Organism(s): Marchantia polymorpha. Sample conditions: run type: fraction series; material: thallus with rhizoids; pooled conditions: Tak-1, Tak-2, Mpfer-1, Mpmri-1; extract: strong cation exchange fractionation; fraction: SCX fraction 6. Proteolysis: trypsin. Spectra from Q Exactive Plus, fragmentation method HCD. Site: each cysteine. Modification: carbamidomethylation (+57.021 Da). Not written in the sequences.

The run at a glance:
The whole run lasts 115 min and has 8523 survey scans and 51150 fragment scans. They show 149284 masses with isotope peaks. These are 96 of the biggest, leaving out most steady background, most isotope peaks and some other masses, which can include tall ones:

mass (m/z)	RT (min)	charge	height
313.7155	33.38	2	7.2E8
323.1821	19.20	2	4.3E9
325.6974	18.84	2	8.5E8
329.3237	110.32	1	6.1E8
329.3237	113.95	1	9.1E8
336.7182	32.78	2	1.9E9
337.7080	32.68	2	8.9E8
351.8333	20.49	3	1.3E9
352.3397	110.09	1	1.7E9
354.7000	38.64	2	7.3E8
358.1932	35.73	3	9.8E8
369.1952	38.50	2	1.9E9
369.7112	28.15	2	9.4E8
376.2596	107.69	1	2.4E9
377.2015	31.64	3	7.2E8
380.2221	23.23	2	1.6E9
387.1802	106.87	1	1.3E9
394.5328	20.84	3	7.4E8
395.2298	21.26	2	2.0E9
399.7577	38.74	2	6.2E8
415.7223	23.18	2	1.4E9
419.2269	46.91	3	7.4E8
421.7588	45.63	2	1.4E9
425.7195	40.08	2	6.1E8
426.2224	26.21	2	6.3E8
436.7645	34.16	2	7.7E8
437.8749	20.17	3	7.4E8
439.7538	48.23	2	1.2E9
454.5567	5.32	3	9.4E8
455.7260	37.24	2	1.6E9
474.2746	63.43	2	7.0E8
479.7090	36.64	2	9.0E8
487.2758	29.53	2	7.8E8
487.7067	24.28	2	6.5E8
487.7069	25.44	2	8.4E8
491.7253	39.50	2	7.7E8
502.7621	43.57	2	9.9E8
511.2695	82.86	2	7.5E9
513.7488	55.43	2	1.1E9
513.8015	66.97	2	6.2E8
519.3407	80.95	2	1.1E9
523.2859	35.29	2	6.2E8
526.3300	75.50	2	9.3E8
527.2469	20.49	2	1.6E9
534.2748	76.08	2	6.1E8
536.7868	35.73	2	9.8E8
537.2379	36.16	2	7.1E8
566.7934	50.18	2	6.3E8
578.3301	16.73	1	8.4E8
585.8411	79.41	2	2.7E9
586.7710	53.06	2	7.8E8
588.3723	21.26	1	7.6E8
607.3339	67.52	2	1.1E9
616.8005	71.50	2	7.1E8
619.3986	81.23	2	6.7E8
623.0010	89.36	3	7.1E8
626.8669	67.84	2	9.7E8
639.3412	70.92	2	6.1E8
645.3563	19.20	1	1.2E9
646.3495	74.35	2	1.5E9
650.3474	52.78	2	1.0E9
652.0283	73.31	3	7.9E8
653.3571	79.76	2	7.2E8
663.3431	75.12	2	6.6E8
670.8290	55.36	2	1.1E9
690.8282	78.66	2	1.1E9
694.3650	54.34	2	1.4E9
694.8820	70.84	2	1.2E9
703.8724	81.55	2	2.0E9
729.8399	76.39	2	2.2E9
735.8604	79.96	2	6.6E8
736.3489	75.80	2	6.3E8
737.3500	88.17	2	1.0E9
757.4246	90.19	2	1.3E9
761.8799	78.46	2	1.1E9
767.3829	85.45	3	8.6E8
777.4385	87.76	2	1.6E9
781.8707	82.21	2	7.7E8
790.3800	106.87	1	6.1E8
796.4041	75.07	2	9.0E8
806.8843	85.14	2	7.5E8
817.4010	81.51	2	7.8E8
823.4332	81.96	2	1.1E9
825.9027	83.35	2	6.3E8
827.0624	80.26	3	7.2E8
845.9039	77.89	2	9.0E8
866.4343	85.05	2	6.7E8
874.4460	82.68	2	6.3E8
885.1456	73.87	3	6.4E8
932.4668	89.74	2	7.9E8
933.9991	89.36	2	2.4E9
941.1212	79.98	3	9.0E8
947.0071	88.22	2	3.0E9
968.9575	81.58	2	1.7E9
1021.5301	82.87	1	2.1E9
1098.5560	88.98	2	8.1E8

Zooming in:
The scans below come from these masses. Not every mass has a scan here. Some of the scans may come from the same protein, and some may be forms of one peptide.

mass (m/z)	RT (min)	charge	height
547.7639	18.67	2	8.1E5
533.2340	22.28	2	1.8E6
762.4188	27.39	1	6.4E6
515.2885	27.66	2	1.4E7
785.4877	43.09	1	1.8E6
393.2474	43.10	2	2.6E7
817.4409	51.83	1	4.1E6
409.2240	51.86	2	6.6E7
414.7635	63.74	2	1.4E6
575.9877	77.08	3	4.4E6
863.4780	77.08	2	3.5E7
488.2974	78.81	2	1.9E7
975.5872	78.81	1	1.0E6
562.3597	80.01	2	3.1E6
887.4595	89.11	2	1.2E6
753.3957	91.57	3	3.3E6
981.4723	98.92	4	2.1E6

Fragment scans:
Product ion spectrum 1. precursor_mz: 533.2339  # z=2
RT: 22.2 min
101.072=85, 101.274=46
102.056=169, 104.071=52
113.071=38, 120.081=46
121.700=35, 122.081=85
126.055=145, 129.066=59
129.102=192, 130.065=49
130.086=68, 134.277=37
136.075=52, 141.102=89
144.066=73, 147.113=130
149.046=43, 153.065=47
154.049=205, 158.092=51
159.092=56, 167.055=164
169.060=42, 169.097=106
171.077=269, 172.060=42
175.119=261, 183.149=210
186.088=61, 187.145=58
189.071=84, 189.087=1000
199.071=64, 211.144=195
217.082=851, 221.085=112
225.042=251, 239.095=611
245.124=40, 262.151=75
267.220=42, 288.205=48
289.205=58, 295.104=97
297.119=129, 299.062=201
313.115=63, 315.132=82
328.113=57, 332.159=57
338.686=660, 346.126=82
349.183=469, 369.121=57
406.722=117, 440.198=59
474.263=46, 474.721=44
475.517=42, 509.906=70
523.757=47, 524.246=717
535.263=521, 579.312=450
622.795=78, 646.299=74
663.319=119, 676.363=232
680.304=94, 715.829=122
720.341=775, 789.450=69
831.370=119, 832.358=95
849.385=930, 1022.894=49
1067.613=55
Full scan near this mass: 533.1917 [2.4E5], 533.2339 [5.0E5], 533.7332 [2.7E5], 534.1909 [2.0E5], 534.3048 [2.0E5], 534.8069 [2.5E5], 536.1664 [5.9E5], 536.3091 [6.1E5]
ID: SEEGQWSSR [very strong, 99%]
Source protein: SHSP domain-containing protein (AXG93_1467s1210, A0A176WKD6)
Matched peaks:
175.119  y1
262.151  y2
349.183  y3
535.263  y4
663.319  y5
720.341  y6
849.385  y7
217.082  b2
346.126  b3
158.092  y1-17
245.124  y2-17
646.299  y5-17
831.370  y7-18
832.358  y7-17
199.071  b2-18
328.113  b3-18
189.087  a2
186.088  int. GQ
297.119  int. EGQ-18
315.132  int. EGQ
101.072  imm. Q
102.056  imm. E
159.092  imm. W

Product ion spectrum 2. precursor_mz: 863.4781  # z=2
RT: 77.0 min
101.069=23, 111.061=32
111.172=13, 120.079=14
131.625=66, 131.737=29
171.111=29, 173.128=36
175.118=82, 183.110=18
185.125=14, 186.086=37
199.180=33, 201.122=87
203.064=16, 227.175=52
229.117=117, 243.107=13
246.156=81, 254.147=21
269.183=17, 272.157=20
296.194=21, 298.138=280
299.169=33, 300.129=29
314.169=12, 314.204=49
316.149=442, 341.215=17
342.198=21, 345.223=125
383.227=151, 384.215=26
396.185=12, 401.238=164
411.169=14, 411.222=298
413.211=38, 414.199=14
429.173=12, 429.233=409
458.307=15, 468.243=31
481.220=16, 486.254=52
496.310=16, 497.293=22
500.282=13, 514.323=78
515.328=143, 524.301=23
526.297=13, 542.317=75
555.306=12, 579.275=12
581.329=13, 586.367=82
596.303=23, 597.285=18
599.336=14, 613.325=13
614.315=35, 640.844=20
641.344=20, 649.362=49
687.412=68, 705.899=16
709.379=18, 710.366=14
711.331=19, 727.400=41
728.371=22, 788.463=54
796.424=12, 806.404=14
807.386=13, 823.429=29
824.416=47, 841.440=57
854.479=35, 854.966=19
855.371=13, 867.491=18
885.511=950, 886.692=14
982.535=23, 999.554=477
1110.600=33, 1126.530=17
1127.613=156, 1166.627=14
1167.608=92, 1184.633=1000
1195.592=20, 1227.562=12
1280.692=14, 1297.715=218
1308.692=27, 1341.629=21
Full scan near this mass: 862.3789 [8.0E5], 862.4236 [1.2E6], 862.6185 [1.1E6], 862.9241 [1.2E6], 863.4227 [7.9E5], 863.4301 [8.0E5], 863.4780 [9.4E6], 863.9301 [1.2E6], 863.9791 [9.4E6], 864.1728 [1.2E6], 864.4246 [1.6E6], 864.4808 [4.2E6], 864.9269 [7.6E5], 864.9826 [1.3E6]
ID: IDSLIGQNPTTAGIVAR [very strong, 99%]
Source protein: Plant heme peroxidase family profile domain-containing protein (AXG93_40s1040, A0A176WBW4)
Matched peaks:
175.118  y1
246.156  y2
345.223  y3
458.307  y4
515.328  y5
586.367  y6
687.412  y7
788.463  y8
885.511  y9
999.554  y10
500.282  y10(2+)
1127.613  y11
1184.633  y12
1297.715  y13
649.362  y13(2+)
705.899  y14(2+)
229.117  b2
316.149  b3
429.233  b4
542.317  b5
599.336  b6
727.400  b7
841.440  b8
982.535  y10-17
555.306  y11-18(2+)
1166.627  y12-18
1167.608  y12-17
1280.692  y13-17
640.844  y13-17(2+)
298.138  b3-18
411.222  b4-18
524.301  b5-18
581.329  b6-18
709.379  b7-18
710.366  b7-17
823.429  b8-18
824.416  b8-17
201.122  a2
401.238  a4
514.323  a5
854.966  prec-17(2+)
171.111  int. IG
186.086  int. GQ
199.180  int. LI-28
203.064  int. DS
227.175  int. LI
243.107  int. QN
296.194  int. SLI-18
299.169  int. IGQ
300.129  int. GQN
314.204  int. SLI
341.215  int. AGIV
413.211  int. IGQN
414.199  int. NPTT
101.069  imm. Q
641.344  y13-17(2+) isotope

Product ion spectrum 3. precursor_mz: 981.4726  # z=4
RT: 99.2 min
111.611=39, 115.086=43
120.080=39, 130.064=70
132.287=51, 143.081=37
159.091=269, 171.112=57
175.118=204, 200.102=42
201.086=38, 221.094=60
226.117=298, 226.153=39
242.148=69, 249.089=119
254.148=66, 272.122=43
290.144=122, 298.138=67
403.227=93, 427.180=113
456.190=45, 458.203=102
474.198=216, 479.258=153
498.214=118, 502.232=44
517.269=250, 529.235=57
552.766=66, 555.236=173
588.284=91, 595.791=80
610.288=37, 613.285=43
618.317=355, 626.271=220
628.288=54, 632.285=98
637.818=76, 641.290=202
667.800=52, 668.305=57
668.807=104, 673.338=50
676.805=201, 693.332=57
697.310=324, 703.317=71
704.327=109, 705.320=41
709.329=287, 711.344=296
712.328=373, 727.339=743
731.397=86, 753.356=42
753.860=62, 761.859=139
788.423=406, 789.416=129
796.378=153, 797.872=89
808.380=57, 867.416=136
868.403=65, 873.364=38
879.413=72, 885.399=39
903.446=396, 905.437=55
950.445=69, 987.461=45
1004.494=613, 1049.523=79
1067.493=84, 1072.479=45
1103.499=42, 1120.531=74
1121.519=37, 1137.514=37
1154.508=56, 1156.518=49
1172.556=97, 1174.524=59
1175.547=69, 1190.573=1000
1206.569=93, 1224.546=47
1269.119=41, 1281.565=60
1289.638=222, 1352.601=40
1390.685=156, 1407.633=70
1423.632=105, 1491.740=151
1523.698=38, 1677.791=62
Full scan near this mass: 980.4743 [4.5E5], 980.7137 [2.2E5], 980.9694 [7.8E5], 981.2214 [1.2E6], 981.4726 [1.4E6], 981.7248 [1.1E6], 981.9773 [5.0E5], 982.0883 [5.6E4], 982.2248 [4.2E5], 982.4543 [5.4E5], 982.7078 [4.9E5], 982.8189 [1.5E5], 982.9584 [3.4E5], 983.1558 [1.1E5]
ID: no confident match

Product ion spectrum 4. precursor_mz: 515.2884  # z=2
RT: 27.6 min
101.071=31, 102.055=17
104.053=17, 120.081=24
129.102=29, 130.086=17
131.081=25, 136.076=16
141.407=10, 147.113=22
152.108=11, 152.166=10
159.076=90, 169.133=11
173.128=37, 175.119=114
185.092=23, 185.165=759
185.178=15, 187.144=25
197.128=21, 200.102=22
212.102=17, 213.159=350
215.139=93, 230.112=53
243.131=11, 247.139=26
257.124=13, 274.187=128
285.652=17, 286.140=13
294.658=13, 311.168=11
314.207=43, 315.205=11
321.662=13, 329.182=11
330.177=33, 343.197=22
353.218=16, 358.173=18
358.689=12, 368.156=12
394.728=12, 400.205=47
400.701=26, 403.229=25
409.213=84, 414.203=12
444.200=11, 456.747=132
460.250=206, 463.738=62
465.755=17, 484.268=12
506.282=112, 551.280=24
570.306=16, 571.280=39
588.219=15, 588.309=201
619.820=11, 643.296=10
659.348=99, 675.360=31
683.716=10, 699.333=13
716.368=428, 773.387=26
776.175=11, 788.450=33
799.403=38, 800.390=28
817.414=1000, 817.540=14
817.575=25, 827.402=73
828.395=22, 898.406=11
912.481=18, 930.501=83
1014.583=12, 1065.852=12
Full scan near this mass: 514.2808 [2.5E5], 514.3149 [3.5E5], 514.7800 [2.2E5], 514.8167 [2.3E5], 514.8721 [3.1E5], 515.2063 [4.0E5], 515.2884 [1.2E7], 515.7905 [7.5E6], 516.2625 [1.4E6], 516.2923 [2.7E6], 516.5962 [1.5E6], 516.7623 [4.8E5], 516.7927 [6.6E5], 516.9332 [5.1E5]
ID: VLTGAQGEVR [very strong, 99%]
Source protein: Plant heme peroxidase family profile domain-containing protein (AXG93_40s1040, A0A176WBW4)
Matched peaks:
175.119  y1
274.187  y2
403.229  y3
460.250  y4
588.309  y5
294.658  y5(2+)
659.348  y6
330.177  y6(2+)
716.368  y7
358.689  y7(2+)
817.414  y8
409.213  y8(2+)
930.501  y9
465.755  y9(2+)
213.159  b2
314.207  b3
571.280  y5-17
285.652  y5-18(2+)
321.662  y6-17(2+)
799.403  y8-18
800.390  y8-17
400.205  y8-18(2+)
400.701  y8-17(2+)
912.481  y9-18
456.747  y9-18(2+)
353.218  b4-18
185.165  a2
506.282  prec-18(2+)
131.081  int. TG-28
159.076  int. TG
187.144  int. LT-28
197.128  int. LT-18
200.102  int. AQ
212.102  int. TGA-18
215.139  int. LT
230.112  int. TGA
257.124  int. GAQ
286.140  int. GEV
343.197  int. LTGA
358.173  int. TGAQ
101.071  imm. Q
102.055  imm. E

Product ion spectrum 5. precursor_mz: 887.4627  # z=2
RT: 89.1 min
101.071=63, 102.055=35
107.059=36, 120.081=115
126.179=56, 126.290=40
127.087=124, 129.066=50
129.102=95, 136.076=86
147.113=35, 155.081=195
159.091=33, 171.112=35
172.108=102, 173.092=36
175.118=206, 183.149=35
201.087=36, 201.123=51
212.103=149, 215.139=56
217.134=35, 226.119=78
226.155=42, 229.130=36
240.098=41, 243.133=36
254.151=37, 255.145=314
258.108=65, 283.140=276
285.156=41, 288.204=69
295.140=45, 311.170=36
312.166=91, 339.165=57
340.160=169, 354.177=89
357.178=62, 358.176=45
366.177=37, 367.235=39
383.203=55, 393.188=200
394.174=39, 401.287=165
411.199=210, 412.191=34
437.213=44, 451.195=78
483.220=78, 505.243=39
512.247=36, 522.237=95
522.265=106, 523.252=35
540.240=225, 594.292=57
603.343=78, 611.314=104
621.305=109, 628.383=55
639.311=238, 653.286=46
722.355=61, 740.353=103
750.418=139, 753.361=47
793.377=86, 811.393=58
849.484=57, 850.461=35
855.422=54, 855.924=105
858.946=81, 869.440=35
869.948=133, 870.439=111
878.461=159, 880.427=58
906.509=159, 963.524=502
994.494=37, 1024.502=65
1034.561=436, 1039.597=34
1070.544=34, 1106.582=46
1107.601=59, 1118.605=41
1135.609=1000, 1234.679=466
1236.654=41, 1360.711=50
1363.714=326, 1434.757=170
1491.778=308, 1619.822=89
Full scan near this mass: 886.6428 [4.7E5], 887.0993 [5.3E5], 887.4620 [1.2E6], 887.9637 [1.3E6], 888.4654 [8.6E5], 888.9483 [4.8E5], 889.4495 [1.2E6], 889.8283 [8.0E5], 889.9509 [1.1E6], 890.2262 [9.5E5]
ID: GPGAGAEVTAGGVFSDLLR [very strong, 99%]
Source protein: ACT domain-containing protein (AXG93_3491s1010, A0A176VPN1)
Matched peaks:
175.118  y1
288.204  y2
401.287  y3
603.343  y5
750.418  y6
849.484  y7
906.509  y8
963.524  y9
1034.561  y10
1135.609  y11
1234.679  y12
1363.714  y13
1434.757  y14
1491.778  y15
1619.822  y17
858.946  y18(2+)
155.081  b2
212.103  b3
283.140  b4
340.160  b5
411.199  b6
540.240  b7
639.311  b8
740.353  b9
811.393  b10
1024.502  b13
393.188  b6-18
522.237  b7-18
621.305  b8-18
722.355  b9-18
793.377  b10-18
127.087  a2
255.145  a4
312.166  a5
383.203  a6
512.247  a7
611.314  a8
878.461  prec-18(2+)
101.071  int. GA-28
129.066  int. GA
173.092  int. TA
201.087  int. AE
201.123  int. VT
226.119  int. PGA
240.098  int. GAE-18
258.108  int. GAE
285.156  int. AGGV
354.177  int. PGAGA
357.178  int. GAEV
483.220  int. PGAGAE
102.055  imm. E
120.081  imm. F

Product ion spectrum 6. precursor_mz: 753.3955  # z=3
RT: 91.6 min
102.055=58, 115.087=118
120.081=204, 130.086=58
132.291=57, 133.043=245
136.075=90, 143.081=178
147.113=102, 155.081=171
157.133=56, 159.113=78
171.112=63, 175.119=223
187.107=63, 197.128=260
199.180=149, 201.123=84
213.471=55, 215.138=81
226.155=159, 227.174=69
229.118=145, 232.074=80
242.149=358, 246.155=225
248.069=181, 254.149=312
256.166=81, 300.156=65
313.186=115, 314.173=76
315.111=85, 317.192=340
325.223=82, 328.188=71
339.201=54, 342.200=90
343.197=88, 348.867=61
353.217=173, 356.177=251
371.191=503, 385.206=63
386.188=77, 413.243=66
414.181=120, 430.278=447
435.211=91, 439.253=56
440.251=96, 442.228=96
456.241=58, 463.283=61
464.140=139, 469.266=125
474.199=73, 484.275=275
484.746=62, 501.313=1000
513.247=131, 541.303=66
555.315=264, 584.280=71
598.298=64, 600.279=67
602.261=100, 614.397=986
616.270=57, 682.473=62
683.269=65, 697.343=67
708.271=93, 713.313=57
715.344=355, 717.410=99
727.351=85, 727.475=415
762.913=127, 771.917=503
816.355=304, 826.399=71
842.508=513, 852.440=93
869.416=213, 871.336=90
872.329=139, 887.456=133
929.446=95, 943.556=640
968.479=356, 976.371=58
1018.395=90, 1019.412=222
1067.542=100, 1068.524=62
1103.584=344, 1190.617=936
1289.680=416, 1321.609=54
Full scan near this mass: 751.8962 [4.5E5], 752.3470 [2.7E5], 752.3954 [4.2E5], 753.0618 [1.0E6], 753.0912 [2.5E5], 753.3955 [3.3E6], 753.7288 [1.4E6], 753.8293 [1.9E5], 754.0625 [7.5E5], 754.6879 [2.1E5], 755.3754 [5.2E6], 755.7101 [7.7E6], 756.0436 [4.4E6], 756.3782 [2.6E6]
ID: AAVEIACPGVVSCTDILALAAR with an M+1 precursor [weak, 50%]; else AAVELACPGVVSCTDILALAAR with an M+1 precursor [weak, 50%]
The I/L forms fit the peaks equally well.
Source protein: Plant heme peroxidase family profile domain-containing protein (AXG93_40s1040, A0A176WBW4)
Matched peaks under the best match:
175.119  y1
246.155  y2
317.192  y3
430.278  y4
501.313  y5
614.397  y6
727.475  y7
842.508  y8
943.556  y9
1103.584  y10
1190.617  y11
1289.680  y12
771.917  y15(2+)
887.456  y17(2+)
143.081  b2
242.149  b3
371.191  b4
484.275  b5
555.315  b6
715.344  b7
869.416  b9
968.479  b10
762.913  y15-18(2+)
115.087  a2
343.197  a4
155.081  int. PG
159.113  int. VS-28
171.112  int. AV
187.107  int. VS
199.180  int. IL-28
201.123  int. VE-28
227.174  int. IL
229.118  int. VE
232.074  int. AC
248.069  int. SC
254.149  int. PGV
256.166  int. GVV
300.156  int. AVE
314.173  int. EIA
315.111  int. CPG
342.200  int. VEI
353.217  int. PGVV
414.181  int. CPGV
440.251  int. PGVVS
464.140  int. SCTD
474.199  int. EIAC
600.279  int. PGVVSC
102.055  imm. E
133.043  imm. C(cam)

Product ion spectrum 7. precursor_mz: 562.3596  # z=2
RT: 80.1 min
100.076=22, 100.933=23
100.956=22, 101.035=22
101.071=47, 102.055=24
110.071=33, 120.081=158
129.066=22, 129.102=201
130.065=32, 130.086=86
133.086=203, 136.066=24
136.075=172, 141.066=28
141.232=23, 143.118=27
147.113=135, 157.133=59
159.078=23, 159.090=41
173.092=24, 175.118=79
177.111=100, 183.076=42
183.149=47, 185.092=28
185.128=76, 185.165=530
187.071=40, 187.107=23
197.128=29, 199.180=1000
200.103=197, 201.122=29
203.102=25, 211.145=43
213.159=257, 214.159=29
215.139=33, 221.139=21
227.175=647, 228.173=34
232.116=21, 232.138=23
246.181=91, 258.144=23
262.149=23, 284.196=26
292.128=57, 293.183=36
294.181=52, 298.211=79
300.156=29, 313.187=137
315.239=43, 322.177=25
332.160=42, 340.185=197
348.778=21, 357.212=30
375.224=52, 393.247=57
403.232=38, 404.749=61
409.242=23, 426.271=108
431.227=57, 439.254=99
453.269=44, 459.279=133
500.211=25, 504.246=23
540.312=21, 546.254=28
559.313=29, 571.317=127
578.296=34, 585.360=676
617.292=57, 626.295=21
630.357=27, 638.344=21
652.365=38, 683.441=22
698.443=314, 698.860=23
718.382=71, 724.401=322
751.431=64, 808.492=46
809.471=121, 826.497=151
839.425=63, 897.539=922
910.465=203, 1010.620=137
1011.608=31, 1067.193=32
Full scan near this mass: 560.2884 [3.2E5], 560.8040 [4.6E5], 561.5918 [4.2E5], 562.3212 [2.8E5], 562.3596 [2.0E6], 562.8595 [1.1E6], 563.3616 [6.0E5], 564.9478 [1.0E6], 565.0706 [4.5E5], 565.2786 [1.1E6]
ID: ILAQLPLEVK [very strong, 99%]
Source protein: Dephospho-CoA kinase (AXG93_2490s1120, A0A176W778)
Matched peaks:
147.113  y1
246.181  y2
375.224  y3
585.360  y5
293.183  y5(2+)
698.443  y6
826.497  y7
897.539  y8
1010.620  y9
227.175  b2
298.211  b3
426.271  b4
129.102  y1-18
130.086  y1-17
357.212  y3-18
808.492  y7-18
809.471  y7-17
404.749  y7-18(2+)
409.242  b4-17
199.180  a2
157.133  int. LA-28
183.149  int. LP-28
185.128  int. LA
200.103  int. AQ
211.145  int. LP
313.187  int. LAQ
322.177  int. PLE-18
340.185  int. PLE
439.254  int. PLEV
453.269  int. LPLE
101.071  imm. Q
102.055  imm. E
Probable co-eluting peptide: VLADPSFVFK, charge 2, m/z 561.81; its peaks: b2 213.159, b3 284.196, y2 294.181, y3 393.247, y6 724.401, y7 839.425, y8 910.465

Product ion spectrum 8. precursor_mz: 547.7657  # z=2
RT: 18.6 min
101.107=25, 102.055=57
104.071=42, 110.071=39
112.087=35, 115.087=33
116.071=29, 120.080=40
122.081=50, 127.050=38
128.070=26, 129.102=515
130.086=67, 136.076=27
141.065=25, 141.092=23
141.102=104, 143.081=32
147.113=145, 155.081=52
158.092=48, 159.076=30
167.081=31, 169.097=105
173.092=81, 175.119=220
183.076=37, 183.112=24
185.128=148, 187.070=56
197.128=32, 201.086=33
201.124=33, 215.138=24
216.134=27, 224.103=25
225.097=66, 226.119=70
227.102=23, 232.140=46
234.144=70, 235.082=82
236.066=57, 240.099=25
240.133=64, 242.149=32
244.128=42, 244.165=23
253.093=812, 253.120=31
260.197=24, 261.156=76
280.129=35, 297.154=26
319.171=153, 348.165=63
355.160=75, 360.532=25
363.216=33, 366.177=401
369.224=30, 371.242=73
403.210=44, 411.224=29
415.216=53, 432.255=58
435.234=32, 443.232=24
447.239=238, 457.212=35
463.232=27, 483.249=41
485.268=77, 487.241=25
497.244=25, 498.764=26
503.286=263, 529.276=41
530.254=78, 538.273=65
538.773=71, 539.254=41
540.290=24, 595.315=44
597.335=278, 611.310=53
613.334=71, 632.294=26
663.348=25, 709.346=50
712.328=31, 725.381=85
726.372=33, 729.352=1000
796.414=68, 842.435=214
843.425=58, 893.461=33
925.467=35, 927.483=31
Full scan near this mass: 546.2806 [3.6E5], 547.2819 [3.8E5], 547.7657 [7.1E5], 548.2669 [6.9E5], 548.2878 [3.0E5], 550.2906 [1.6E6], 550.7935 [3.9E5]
ID: DHLPEEQAR [weak, 60%]
Source protein: Dephospho-CoA kinase (AXG93_2490s1120, A0A176W778), if the peptide is right
Matched peaks:
175.119  y1
632.294  y5
729.352  y6
842.435  y7
253.093  b2
366.177  b3
463.232  b4
158.092  y1-17
712.328  y6-17
235.082  b2-18
348.165  b3-18
225.097  a2
435.234  a4
539.254  prec-17(2+)
102.055  imm. E
110.071  imm. H
112.087  imm. R-17

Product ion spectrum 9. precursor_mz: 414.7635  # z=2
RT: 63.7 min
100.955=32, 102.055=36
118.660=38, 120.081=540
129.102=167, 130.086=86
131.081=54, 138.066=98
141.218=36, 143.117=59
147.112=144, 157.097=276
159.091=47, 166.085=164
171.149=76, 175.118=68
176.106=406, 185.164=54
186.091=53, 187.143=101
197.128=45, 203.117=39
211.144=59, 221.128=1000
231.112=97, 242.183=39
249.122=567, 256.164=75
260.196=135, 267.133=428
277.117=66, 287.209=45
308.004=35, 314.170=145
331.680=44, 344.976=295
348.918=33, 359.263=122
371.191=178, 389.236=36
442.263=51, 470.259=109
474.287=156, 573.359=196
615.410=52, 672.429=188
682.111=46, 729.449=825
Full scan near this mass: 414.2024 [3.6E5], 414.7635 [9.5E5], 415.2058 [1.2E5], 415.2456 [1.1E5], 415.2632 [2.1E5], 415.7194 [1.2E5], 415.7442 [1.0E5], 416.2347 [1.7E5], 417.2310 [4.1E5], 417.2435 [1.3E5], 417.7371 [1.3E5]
ID: VGVVDVLK [very strong, 99%]
Source protein: ACT domain-containing protein (AXG93_3491s1010, A0A176VPN1)
Matched peaks:
147.112  y1
260.196  y2
359.263  y3
474.287  y4
573.359  y5
672.429  y6
729.449  y7
157.097  b2
256.164  b3
470.259  b5
130.086  y1-17
242.183  y2-18
129.102  a2
442.263  a5
314.170  int. VVD
371.191  int. GVVD

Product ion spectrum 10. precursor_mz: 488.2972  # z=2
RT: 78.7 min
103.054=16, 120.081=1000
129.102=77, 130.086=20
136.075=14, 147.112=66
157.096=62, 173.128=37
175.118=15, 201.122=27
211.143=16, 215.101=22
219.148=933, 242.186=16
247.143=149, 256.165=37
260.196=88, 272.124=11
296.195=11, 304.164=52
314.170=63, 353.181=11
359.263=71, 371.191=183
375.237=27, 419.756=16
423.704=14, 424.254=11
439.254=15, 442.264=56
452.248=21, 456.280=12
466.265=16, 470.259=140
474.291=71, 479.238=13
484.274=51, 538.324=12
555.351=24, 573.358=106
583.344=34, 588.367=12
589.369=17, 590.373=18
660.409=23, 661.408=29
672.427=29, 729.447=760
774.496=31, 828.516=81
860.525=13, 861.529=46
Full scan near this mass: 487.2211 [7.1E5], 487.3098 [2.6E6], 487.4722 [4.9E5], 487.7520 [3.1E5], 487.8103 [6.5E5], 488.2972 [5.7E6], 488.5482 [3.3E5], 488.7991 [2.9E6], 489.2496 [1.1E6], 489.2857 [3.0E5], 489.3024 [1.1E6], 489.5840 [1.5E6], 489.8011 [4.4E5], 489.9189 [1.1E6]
Against scan 9, the neutral mass is about 147.07 Da heavier. Recurring here: scan 9's y1, y2, y3, y4, y5, y6 and y7. Moved by the same mass: scan 9's b2 to 304.164 (b3 here).
ID: FVGVVDVLK [very strong, 99%]
Source protein: ACT domain-containing protein (AXG93_3491s1010, A0A176VPN1)
Matched peaks:
147.112  y1
260.196  y2
359.263  y3
474.291  y4
573.358  y5
672.427  y6
729.447  y7
828.516  y8
247.143  b2
304.164  b3
129.102  y1-18
130.086  y1-17
242.186  y2-18
456.280  y4-18
555.351  y5-18
219.148  a2
157.096  int. VG
215.101  int. VD
256.165  int. VGV
314.170  int. VVD
371.191  int. GVVD
120.081  imm. F

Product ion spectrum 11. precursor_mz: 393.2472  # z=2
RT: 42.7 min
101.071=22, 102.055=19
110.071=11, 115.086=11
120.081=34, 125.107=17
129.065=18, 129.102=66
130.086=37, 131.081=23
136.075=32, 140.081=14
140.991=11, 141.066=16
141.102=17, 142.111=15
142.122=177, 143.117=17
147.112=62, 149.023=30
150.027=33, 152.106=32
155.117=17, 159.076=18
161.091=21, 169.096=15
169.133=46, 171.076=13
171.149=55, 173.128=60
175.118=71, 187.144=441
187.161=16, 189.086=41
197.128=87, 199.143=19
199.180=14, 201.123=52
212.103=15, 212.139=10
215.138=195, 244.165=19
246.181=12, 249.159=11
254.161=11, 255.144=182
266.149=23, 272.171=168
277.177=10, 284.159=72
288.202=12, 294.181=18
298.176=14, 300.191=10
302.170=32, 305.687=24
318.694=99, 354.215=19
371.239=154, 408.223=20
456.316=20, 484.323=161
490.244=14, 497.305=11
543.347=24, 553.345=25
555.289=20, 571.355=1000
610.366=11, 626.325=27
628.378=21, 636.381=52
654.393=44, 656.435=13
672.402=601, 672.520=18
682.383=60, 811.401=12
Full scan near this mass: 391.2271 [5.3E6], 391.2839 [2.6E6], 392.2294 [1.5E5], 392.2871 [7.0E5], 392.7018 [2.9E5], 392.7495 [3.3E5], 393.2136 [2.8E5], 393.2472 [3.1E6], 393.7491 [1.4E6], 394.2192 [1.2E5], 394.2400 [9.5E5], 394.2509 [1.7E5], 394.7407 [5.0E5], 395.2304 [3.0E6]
ID: ITSLVPR [very strong, 99%]
Source protein: ACT domain-containing protein (AXG93_3491s1010, A0A176VPN1)
Matched peaks:
175.118  y1
272.171  y2
371.239  y3
484.323  y4
571.355  y5
672.402  y6
215.138  b2
302.170  b3
254.161  y2-18
255.144  y2-17
354.215  y3-17
553.345  y5-18
277.177  y5-18(2+)
654.393  y6-18
197.128  b2-18
284.159  b3-18
187.144  a2
161.091  int. TS-28
171.076  int. TS-18
173.128  int. SL-28
189.086  int. TS
201.123  int. SL
300.191  int. SLV

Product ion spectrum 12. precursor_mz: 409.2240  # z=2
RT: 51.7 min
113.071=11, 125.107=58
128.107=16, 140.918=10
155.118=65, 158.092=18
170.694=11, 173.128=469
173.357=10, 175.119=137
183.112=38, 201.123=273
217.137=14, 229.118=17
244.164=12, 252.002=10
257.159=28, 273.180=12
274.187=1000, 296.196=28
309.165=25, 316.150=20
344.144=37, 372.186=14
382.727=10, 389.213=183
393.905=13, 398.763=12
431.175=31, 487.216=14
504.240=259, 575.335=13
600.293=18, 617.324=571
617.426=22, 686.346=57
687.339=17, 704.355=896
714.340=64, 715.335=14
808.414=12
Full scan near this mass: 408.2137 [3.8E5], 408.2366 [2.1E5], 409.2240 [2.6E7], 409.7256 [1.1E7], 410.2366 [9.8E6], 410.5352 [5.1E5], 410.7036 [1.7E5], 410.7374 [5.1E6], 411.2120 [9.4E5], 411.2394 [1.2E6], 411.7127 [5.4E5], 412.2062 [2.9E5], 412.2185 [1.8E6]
ID: LSLDDVR [strong, 90%]; else LSIDDVR [very weak, 10%]
The I/L forms fit the peaks equally well.
Source protein: ACT domain-containing protein (AXG93_3491s1010, A0A176VPN1)
Matched peaks under the best match:
175.119  y1
274.187  y2
389.213  y3
504.240  y4
617.324  y5
309.165  y5(2+)
704.355  y6
201.123  b2
158.092  y1-17
257.159  y2-17
372.186  y3-17
487.216  y4-17
600.293  y5-17
686.346  y6-18
183.112  b2-18
296.196  b3-18
173.128  a2
229.118  int. LD
316.150  int. SLD
344.144  int. LDD
431.175  int. SLDD

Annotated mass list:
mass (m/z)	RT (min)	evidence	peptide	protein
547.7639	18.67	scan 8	DHLPEEQAR (uncertain)	Dephospho-CoA kinase (A0A176W778), if the peptide is right
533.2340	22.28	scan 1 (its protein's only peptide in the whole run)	SEEGQWSSR	SHSP domain-containing protein (A0A176WKD6) (rests on one peptide)
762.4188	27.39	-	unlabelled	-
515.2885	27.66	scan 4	VLTGAQGEVR	Plant heme peroxidase family profile domain-containing protein (A0A176WBW4)
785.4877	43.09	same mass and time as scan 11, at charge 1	ITSLVPR	ACT domain-containing protein (A0A176VPN1)
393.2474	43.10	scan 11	ITSLVPR	ACT domain-containing protein (A0A176VPN1)
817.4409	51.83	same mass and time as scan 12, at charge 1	LSLDDVR	ACT domain-containing protein (A0A176VPN1)
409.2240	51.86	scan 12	LSLDDVR	ACT domain-containing protein (A0A176VPN1)
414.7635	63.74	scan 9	VGVVDVLK	ACT domain-containing protein (A0A176VPN1)
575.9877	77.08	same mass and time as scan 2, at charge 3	IDSLIGQNPTTAGIVAR	Plant heme peroxidase family profile domain-containing protein (A0A176WBW4)
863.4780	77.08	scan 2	IDSLIGQNPTTAGIVAR	Plant heme peroxidase family profile domain-containing protein (A0A176WBW4)
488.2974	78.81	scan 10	FVGVVDVLK	ACT domain-containing protein (A0A176VPN1)
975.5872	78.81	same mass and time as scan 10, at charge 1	FVGVVDVLK	ACT domain-containing protein (A0A176VPN1)
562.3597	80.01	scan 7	ILAQLPLEVK	Dephospho-CoA kinase (A0A176W778)
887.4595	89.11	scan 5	GPGAGAEVTAGGVFSDLLR	ACT domain-containing protein (A0A176VPN1)
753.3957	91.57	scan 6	AAVEIACPGVVSCTDILALAAR with an M+1 precursor (I or L uncertain)	Plant heme peroxidase family profile domain-containing protein (A0A176WBW4)
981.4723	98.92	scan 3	unlabelled	-

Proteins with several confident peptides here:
- Scans 2, 4 and 6: 3 peptides of Plant heme peroxidase family profile domain-containing protein (AXG93_40s1040, A0A176WBW4). These scans cover residues 176-197, 405-421 and 445-454 of its 461 residues.
- Scans 5, 9, 10, 11 and 12: 5 peptides of ACT domain-containing protein (AXG93_3491s1010, A0A176VPN1). These scans cover residues 808-821, 860-868 and 910-928 of its 937 residues.